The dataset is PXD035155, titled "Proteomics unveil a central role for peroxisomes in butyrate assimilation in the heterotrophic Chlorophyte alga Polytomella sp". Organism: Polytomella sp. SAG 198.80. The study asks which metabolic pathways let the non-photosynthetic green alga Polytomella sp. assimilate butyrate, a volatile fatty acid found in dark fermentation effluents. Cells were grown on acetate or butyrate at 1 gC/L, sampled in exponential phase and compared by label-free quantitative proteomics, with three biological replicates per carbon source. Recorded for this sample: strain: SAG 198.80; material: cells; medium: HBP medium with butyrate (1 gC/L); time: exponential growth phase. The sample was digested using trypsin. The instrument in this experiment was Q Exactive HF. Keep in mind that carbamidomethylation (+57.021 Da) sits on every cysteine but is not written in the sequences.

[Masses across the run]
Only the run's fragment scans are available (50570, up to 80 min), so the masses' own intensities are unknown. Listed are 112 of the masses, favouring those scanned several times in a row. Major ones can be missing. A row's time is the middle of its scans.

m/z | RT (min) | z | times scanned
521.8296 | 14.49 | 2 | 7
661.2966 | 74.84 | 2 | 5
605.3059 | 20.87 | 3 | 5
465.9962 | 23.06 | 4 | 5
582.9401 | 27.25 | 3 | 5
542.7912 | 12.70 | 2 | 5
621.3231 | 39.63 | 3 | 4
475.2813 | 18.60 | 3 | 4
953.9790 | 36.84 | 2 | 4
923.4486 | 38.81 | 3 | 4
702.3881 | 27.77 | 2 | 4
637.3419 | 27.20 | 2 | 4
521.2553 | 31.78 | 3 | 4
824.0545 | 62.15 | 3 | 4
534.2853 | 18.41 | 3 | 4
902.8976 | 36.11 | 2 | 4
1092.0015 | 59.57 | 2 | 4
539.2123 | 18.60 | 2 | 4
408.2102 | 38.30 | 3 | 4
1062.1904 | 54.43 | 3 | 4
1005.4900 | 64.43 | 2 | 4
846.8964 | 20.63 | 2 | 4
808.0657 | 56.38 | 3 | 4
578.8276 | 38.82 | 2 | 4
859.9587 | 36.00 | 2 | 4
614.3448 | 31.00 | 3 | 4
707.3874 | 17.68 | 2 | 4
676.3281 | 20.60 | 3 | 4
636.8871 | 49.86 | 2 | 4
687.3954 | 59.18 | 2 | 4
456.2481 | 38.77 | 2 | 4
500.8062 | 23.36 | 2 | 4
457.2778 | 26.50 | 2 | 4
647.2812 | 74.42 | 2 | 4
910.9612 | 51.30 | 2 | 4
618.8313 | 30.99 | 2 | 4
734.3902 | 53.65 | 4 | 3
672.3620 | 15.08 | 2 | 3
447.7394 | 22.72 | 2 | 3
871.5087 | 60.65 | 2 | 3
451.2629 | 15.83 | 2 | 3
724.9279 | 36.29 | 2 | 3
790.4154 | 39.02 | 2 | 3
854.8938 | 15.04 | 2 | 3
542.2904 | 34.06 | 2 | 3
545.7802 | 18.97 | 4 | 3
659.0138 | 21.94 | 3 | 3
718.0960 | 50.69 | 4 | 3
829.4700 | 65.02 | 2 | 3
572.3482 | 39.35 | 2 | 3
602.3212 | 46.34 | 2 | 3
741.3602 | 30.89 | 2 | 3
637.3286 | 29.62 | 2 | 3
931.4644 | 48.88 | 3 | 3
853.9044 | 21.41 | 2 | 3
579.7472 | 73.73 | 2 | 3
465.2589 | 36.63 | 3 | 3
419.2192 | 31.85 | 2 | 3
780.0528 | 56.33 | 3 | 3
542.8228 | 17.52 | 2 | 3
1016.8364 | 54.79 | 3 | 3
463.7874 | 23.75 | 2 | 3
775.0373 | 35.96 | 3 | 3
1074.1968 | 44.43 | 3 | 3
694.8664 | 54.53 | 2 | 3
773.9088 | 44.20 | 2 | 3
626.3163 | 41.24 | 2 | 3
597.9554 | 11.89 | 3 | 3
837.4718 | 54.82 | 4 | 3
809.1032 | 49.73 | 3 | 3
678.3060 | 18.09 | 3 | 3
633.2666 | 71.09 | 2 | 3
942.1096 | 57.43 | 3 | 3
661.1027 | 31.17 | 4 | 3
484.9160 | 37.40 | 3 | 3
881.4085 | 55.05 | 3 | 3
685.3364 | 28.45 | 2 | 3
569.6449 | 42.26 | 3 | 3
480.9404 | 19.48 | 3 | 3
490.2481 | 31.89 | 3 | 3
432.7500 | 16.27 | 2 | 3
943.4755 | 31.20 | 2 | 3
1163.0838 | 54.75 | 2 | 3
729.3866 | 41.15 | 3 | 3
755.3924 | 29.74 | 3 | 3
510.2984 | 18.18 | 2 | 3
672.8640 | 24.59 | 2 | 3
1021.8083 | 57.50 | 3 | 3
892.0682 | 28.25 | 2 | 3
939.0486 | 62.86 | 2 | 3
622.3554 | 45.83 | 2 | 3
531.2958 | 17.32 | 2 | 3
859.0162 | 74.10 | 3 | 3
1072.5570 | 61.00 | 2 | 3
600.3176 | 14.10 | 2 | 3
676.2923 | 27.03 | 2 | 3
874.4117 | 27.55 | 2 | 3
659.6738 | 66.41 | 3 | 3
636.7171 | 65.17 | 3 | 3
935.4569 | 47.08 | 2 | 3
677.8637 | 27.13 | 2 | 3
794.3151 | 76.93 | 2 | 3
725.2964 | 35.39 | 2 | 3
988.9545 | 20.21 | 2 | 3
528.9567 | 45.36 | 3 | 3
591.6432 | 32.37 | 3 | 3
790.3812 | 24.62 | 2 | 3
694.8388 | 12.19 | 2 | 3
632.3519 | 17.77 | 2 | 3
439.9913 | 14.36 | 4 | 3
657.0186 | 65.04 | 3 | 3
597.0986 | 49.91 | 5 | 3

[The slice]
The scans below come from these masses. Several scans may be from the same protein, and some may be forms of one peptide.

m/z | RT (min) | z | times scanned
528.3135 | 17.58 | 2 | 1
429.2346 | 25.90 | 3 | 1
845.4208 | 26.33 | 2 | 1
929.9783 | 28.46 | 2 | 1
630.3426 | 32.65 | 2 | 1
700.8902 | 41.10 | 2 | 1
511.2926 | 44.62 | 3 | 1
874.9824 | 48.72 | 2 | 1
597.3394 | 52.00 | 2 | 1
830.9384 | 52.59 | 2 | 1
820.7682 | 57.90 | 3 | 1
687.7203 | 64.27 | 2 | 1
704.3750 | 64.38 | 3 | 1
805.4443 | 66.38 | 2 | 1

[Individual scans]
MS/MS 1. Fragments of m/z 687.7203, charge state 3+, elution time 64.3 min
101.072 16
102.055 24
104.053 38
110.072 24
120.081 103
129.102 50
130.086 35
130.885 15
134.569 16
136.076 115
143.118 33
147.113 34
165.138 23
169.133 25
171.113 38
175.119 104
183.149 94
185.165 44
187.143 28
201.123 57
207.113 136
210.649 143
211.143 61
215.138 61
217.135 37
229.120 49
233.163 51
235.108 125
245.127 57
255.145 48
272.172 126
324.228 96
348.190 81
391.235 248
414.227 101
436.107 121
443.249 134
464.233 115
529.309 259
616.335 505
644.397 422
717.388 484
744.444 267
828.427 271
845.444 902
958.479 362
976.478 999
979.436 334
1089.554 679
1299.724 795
Candidates, best first:
- AYLTSILPLLMQTSASVPR | confident
Peak labels: 976.478 = y9; 845.444 = y8; 1299.724 = y12; 1089.554 = y10; 616.335 = y6; 717.388 = y7; 958.479 = y9-H2O; 828.427 = y8-NH3; 529.309 = y5; 207.113 = a2; 272.172 = y2; 235.108 = b2; 136.076 = imm. Y; 175.119 = y1; 414.227 = y8-H2O++; 324.228 = int ILP; 183.149 = int LP-CO; 348.190 = b3; 215.138 = int LT; 211.143 = int LP; 201.123 = int SI; 255.145 = y2-NH3; 104.053 = imm. M; 187.143 = int LT-CO; 101.072 = imm. Q

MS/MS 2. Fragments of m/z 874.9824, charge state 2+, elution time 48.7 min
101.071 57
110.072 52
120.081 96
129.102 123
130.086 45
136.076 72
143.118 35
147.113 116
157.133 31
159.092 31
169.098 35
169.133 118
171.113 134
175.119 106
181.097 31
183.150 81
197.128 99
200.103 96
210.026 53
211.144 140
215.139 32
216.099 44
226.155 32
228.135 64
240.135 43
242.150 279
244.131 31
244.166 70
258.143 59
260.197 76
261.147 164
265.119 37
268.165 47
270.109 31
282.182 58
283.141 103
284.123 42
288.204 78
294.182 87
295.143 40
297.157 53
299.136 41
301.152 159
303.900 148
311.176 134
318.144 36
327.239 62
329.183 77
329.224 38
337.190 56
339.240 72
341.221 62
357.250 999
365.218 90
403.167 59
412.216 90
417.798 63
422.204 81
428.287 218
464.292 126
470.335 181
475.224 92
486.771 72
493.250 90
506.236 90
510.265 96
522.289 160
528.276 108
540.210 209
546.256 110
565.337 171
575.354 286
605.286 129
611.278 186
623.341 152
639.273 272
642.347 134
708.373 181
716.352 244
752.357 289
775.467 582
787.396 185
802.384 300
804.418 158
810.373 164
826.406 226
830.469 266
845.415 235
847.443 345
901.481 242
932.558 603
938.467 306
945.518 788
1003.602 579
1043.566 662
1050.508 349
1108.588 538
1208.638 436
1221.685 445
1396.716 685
Candidates, best first:
- TAQAGVIYFNDVIPLK | confident
Peak labels: 357.250 = y3; 1108.588 = y9; 1221.685 = y10; 540.210 = int YFND; 787.396 = b8-NH3; 470.335 = y4; 301.152 = b3; 804.418 = b8; 623.341 = b7-H2O; 129.102 = y1-H2O; 147.113 = y1; 528.276 = b6; 283.141 = b3-H2O; 120.081 = imm. F; 510.265 = b6-H2O; 260.197 = y2; 339.240 = y3-H2O; 136.076 = imm. Y; 228.135 = int AGV; 341.221 = int AGVI; 101.071 = imm. Q; 130.086 = y1-NH3; 284.123 = b3-NH3

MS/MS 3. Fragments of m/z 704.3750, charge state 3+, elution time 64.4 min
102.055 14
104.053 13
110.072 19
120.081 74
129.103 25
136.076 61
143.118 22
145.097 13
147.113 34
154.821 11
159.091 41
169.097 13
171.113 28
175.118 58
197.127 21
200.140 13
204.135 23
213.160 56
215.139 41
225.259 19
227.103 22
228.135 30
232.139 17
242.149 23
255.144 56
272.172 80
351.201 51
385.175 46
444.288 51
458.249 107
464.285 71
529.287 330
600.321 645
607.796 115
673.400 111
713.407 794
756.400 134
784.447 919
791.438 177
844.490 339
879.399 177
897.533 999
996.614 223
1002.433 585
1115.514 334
Candidates, best first:
- VSSPEGSSAEALVLALAAWPR | confident
Peak labels: 897.533 = y8; 784.447 = y7; 713.407 = y6; 600.321 = y5; 1002.433 = b11; 1115.514 = b12; 529.287 = y4; 458.249 = y3; 272.172 = y2; 175.118 = y1; 213.160 = int LV; 255.144 = y2-NH3; 159.091 = imm. W; 227.103 = int PE; 102.055 = imm. E; 169.097 = b2-H2O

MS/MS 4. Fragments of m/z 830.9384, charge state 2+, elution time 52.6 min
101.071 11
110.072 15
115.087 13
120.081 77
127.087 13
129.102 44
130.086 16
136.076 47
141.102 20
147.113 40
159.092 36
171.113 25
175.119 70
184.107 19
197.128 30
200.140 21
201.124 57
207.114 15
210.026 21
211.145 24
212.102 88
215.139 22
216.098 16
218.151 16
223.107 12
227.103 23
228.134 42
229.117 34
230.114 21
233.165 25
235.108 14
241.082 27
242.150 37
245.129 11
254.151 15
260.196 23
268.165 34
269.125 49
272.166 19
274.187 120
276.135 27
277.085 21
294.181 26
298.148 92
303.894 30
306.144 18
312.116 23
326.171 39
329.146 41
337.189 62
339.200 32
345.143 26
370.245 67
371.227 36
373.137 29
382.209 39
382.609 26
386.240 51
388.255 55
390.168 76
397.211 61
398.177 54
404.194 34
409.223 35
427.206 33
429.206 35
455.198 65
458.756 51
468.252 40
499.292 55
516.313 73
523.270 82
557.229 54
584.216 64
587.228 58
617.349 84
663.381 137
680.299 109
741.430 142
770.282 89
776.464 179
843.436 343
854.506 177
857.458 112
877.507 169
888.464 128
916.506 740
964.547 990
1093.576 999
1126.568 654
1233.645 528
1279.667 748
Candidates, best first:
- LGPNWESTLFQQLK | confident
Peak labels: 964.547 = y8; 1279.667 = y10; 776.464 = y6; 877.507 = y7; 663.381 = y5; 680.299 = b6-NH3; 212.102 = int PN; 120.081 = imm. F; 516.313 = y4; 370.245 = y3-H2O; 499.292 = y4-NH3; 388.255 = y3; 269.125 = int GPN; 129.102 = y1-H2O; 147.113 = y1; 382.209 = b4; 242.150 = int QL; 159.092 = imm. W; 371.227 = y3-NH3; 268.165 = b3; 404.194 = int FQQ; 197.128 = int TL-H2O; 276.135 = int FQ; 171.113 = b2; 260.196 = y2; 215.139 = int TL; 184.107 = int PN-CO; 130.086 = y1-NH3; 101.071 = imm. Q

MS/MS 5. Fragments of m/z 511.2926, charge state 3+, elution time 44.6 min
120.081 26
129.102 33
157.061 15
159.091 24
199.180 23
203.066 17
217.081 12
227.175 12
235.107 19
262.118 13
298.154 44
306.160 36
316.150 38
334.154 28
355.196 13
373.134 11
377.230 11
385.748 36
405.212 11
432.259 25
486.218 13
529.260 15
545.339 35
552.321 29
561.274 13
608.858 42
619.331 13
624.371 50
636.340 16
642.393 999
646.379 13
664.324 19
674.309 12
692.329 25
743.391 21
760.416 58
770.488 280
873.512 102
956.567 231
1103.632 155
Candidates, best first: unidentified

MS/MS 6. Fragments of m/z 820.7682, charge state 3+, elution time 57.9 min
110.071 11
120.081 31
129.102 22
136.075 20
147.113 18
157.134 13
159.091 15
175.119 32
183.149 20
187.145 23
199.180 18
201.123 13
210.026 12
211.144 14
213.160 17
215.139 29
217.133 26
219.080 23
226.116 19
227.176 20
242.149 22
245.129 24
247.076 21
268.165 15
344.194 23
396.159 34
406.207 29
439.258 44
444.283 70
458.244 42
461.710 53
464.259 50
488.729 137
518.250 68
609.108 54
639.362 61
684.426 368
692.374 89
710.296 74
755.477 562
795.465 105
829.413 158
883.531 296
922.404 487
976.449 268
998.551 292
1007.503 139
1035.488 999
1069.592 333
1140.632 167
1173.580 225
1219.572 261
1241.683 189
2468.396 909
Candidates, best first:
- RFDCETLLIATAADQPLGSLLR | fairly confident
Peak labels: 1035.488 = b8; 755.477 = y7; 922.404 = b7; 1069.592 = y10; 883.531 = y8; 998.551 = y9; 1241.683 = y12; 1140.632 = y11; 518.250 = b8++; 461.710 = b7++; 396.159 = b6-H2O++; 175.119 = y1; 120.081 = imm. F; 215.139 = int TL; 187.145 = int TL-CO; 183.149 = int PL-CO; 227.176 = int LL; 226.116 = int QP; 199.180 = int LL-CO; 268.165 = int PLG; 211.144 = int PL; 201.123 = int SL

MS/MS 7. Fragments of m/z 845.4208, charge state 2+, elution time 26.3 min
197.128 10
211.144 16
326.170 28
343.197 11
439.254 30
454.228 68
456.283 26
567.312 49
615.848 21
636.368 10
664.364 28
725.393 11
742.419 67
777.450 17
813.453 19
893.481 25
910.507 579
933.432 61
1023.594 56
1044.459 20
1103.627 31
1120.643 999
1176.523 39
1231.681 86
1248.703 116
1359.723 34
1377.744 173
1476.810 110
Candidates, best first:
- LSSLIDQPCVDSEVK | tentative
Peak labels: 933.432 = y8; 1176.523 = y10; 1044.459 = y9-NH3

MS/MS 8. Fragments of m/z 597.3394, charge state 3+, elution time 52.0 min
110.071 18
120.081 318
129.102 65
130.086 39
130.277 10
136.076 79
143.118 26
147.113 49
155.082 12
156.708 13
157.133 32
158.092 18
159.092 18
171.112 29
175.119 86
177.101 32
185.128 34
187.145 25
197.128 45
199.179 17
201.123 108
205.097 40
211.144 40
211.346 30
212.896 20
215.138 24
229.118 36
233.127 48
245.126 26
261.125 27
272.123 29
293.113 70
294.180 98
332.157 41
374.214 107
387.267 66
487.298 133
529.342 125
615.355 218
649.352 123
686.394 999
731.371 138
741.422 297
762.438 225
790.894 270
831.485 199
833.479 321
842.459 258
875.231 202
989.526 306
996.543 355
Candidates, best first:
- TKLEVAEAFIAQLAQR isolated at M+2 | fairly confident
Peak labels: 686.394 = y6; 120.081 = imm. F; 989.526 = b9; 842.459 = b8; 615.355 = y5; 487.298 = y4; 201.123 = int EV-CO; 374.214 = y3; 175.119 = y1; 229.118 = int EV; 185.128 = int IA; 157.133 = int IA-CO; 171.112 = int VA; 272.123 = int AEA; 143.118 = int VA-CO; 158.092 = y1-NH3

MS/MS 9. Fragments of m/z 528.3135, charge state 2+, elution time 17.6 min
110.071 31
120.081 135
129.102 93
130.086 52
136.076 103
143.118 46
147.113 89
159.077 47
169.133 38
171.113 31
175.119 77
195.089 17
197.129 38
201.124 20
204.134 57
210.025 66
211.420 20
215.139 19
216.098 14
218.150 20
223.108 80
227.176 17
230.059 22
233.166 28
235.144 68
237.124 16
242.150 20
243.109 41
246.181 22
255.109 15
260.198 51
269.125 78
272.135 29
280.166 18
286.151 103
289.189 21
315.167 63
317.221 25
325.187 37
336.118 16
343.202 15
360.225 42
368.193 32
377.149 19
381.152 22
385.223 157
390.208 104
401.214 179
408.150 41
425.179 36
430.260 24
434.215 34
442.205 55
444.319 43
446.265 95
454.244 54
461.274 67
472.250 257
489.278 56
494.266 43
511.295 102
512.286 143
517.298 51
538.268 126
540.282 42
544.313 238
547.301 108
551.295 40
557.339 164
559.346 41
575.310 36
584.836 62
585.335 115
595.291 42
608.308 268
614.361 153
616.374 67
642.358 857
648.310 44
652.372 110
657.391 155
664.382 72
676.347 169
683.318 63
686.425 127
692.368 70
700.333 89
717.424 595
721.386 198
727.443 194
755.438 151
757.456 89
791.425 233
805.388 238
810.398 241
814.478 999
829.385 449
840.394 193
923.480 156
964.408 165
Candidates, best first:
- AGLGANQAILK | fairly confident
Peak labels: 814.478 = y8; 686.425 = y6; 129.102 = y1-H2O; 147.113 = y1; 757.456 = y7; 130.086 = y1-NH3; 260.198 = y2; 444.319 = y4; 242.150 = b3

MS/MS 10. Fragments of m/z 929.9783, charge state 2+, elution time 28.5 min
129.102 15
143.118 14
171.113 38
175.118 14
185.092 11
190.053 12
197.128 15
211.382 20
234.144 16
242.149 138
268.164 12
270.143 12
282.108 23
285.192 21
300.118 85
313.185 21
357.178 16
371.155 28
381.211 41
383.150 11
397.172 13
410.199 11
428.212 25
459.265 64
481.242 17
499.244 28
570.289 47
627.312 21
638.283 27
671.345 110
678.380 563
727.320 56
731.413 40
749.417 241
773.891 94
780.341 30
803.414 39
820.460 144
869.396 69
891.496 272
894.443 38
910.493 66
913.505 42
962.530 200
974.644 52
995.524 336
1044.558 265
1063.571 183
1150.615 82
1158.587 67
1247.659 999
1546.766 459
Candidates, best first:
- AVAAPSDPSTAAAAPSLFSK | confident
Peak labels: 1247.659 = y13; 678.380 = y6; 1546.766 = y16; 891.496 = y9; 749.417 = y7; 962.530 = y10; 1063.571 = y11; 820.460 = y8; 242.149 = b3; 773.891 = y16++; 300.118 = int PSD; 1150.615 = y12; 381.211 = y3; 731.413 = y7-H2O; 803.414 = y8-NH3; 171.113 = b2; 371.155 = int APSD; 428.212 = int PSTAA; 282.108 = int PSD-H2O; 313.185 = b4; 285.192 = a4; 234.144 = y2; 357.178 = int PSTA; 129.102 = y1-H2O; 143.118 = a2; 397.172 = int PSDP; 185.092 = int PS

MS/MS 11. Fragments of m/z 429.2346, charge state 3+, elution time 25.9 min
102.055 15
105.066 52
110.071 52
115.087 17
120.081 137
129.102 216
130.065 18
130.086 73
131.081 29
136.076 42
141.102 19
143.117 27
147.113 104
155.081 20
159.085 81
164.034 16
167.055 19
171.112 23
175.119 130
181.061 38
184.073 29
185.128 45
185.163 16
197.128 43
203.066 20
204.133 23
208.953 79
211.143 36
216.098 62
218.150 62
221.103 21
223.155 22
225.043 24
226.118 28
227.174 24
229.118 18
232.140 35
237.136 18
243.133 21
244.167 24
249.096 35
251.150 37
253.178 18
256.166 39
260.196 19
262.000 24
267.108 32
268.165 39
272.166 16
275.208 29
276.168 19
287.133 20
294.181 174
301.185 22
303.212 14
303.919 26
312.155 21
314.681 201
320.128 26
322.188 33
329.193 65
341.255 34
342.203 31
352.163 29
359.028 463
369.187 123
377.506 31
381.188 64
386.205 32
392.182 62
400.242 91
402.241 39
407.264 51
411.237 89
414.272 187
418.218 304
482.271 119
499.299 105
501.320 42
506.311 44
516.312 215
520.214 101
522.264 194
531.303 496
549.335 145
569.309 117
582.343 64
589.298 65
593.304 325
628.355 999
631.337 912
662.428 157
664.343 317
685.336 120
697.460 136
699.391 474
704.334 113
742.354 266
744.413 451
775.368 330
Candidates, best first:
- SQAAEHLAAIFK | fairly confident
Peak labels: 129.102 = y1-H2O; 294.181 = y2; 662.428 = y6; 549.335 = y5; 120.081 = imm. F; 369.187 = b7++; 147.113 = y1; 400.242 = y7++; 130.086 = y1-NH3; 216.098 = b2; 110.071 = imm. H; 407.264 = y3; 204.133 = y3++; 287.133 = b3; 276.168 = y2-H2O; 102.055 = imm. E
Apparently also in the isolation window: GVAPLWGR, charge 2, m/z 428.25; its peaks: 175.119 = y1; 232.140 = y2; 418.218 = y3; 531.303 = y4; 628.355 = y5; 699.391 = y6

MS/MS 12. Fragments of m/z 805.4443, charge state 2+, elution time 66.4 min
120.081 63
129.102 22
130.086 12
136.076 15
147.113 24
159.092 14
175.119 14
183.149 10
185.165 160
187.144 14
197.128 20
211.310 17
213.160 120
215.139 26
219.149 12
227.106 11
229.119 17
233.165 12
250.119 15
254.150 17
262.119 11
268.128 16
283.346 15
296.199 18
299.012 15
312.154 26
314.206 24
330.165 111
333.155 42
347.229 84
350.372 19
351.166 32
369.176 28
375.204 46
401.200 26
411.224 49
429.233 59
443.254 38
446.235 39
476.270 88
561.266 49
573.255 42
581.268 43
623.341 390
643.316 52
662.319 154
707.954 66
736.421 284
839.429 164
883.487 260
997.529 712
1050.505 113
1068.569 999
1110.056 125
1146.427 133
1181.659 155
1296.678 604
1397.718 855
Candidates, best first:
- VLTDLANFIFESLK | confident
Peak labels: 1068.569 = y9; 1397.718 = y12; 997.529 = y8; 1296.678 = y11; 623.341 = y5; 736.421 = y6; 883.487 = y7; 185.165 = a2; 1181.659 = y10; 213.160 = b2; 330.165 = int LTD; 476.270 = y4; 347.229 = y3; 120.081 = imm. F; 429.233 = b4; 411.224 = b4-H2O; 333.155 = int ANF; 446.235 = int LANF; 215.139 = int LT; 312.154 = int LTD-H2O; 401.200 = int TDLA; 314.206 = b3; 147.113 = y1; 129.102 = y1-H2O; 197.128 = int LT-H2O; 296.199 = b3-H2O; 229.119 = int DL; 187.144 = int LT-CO; 130.086 = y1-NH3; 262.119 = int NF

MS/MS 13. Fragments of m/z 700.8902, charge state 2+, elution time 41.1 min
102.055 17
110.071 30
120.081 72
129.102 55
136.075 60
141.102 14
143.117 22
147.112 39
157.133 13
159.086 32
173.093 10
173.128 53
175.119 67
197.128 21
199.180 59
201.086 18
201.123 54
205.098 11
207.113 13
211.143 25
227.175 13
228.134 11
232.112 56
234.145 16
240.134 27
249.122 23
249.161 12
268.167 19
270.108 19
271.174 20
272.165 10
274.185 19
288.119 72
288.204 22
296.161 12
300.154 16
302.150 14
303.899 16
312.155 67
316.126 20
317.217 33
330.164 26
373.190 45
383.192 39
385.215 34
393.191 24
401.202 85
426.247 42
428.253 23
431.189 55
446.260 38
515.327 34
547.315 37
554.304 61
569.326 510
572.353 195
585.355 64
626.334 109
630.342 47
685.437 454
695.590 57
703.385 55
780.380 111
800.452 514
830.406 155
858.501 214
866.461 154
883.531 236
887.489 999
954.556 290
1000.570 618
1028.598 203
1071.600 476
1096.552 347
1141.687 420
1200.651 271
Candidates, best first:
- LSEALSDLGLNIR | confident
Peak labels: 887.489 = y8; 1000.570 = y9; 800.452 = y7; 1071.600 = y10; 685.437 = y6; 1096.552 = b11-NH3; 1200.651 = y11; 572.353 = y5; 401.202 = b4; 288.119 = int SEA; 175.119 = y1; 312.155 = b3-H2O; 201.123 = b2; 173.128 = a2; 383.192 = b4-H2O; 515.327 = y4; 385.215 = y3-NH3; 330.164 = b3; 288.204 = y2; 271.174 = y2-NH3; 270.108 = int SEA-H2O; 201.086 = int EA; 102.055 = imm. E; 228.134 = int LN; 173.093 = int EA-CO

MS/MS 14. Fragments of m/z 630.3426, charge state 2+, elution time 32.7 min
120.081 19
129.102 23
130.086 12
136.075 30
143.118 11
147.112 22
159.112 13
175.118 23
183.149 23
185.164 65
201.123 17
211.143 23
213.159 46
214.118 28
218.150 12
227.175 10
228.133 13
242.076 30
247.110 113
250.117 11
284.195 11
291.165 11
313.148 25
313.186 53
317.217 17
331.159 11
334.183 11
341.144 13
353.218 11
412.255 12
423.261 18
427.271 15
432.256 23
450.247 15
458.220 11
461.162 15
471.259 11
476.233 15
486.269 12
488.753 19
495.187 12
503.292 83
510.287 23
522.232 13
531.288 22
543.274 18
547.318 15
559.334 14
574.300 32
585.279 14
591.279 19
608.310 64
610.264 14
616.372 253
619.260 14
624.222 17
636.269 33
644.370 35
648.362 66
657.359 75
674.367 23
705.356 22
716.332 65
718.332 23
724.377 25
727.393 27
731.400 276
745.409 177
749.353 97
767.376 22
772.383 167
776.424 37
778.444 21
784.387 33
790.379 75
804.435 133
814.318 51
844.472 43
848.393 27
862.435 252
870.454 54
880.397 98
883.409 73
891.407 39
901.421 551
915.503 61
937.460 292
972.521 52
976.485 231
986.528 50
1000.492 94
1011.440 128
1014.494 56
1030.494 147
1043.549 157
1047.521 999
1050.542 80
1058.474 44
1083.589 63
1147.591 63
Candidates, best first:
- LVANMDLASIGR | confident
Peak labels: 1047.521 = y10; 731.400 = y7; 616.372 = y6; 862.435 = y8; 976.485 = y9; 1030.494 = y10-NH3; 503.292 = y5; 185.164 = a2; 213.159 = b2; 175.118 = y1; 432.256 = y4; 486.269 = y5-NH3; 284.195 = b3
Apparently also in the isolation window: SANVVHPVPAAVEGLEGLK, charge 3, m/z 629.68; its peaks: 147.112 = y1; 317.217 = y3; 608.310 = b6; 745.409 = y7; 804.435 = b8; 844.472 = y8; 972.521 = b10

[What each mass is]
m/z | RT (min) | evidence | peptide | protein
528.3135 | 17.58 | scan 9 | AGLGANQAILK | Uncharacterized protein (A0A7S0V052)
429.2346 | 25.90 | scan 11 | SQAAEHLAAIFK | Uncharacterized protein (A0A7S0V052)
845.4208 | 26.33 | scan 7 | LSSLIDQPCVDSEVK (uncertain) | Uncharacterized protein (A0A7S0V052), if the peptide is right
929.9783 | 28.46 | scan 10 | AVAAPSDPSTAAAAPSLFSK | Uncharacterized protein (A0A7S0V052)
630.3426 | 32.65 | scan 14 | LVANMDLASIGR | Uncharacterized protein (A0A7S0V052)
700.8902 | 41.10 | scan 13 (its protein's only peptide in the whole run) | LSEALSDLGLNIR | non-specific serine/threonine protein kinase (A0A7S0VLB3) (rests on one peptide)
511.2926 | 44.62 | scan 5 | not assigned | -
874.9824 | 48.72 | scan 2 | TAQAGVIYFNDVIPLK | Beta-adaptin appendage C-terminal subdomain domain-containing protein (A0A7S0UQH9)
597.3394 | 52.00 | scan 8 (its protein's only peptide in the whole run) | TKLEVAEAFIAQLAQR isolated at M+2 | non-specific serine/threonine protein kinase (A0A7S0VLB3) (rests on one peptide)
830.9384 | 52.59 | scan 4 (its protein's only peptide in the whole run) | LGPNWESTLFQQLK | H15 domain-containing protein (A0A7S0UVC3) (rests on one peptide)
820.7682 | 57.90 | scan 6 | RFDCETLLIATAADQPLGSLLR | Uncharacterized protein (A0A7S0V052)
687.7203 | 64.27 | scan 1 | AYLTSILPLLMQTSASVPR | Uncharacterized protein (A0A7S0V052)
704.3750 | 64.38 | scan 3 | VSSPEGSSAEALVLALAAWPR | Uncharacterized protein (A0A7S0V052)
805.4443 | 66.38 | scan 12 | VLTDLANFIFESLK | Uncharacterized protein (A0A7S0V052)

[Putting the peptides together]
- Scans 1, 3, 6, 9, 10, 11, 12 and 14: 8 peptides of Uncharacterized protein (PPAR00522_LOCUS9930, A0A7S0V052, Polytomella parva). These scans cover residues 12-22, 209-251, 335-373, 635-646, 725-736 and 990-1003 of its 1057 residues. Scan 7 may belong here too.
- Scans 8 and 13: 2 peptides of non-specific serine/threonine protein kinase (PPAR00522_LOCUS21966, A0A7S0VLB3, Polytomella parva). These scans cover residues 44-59 and 200-212 of its 592 residues.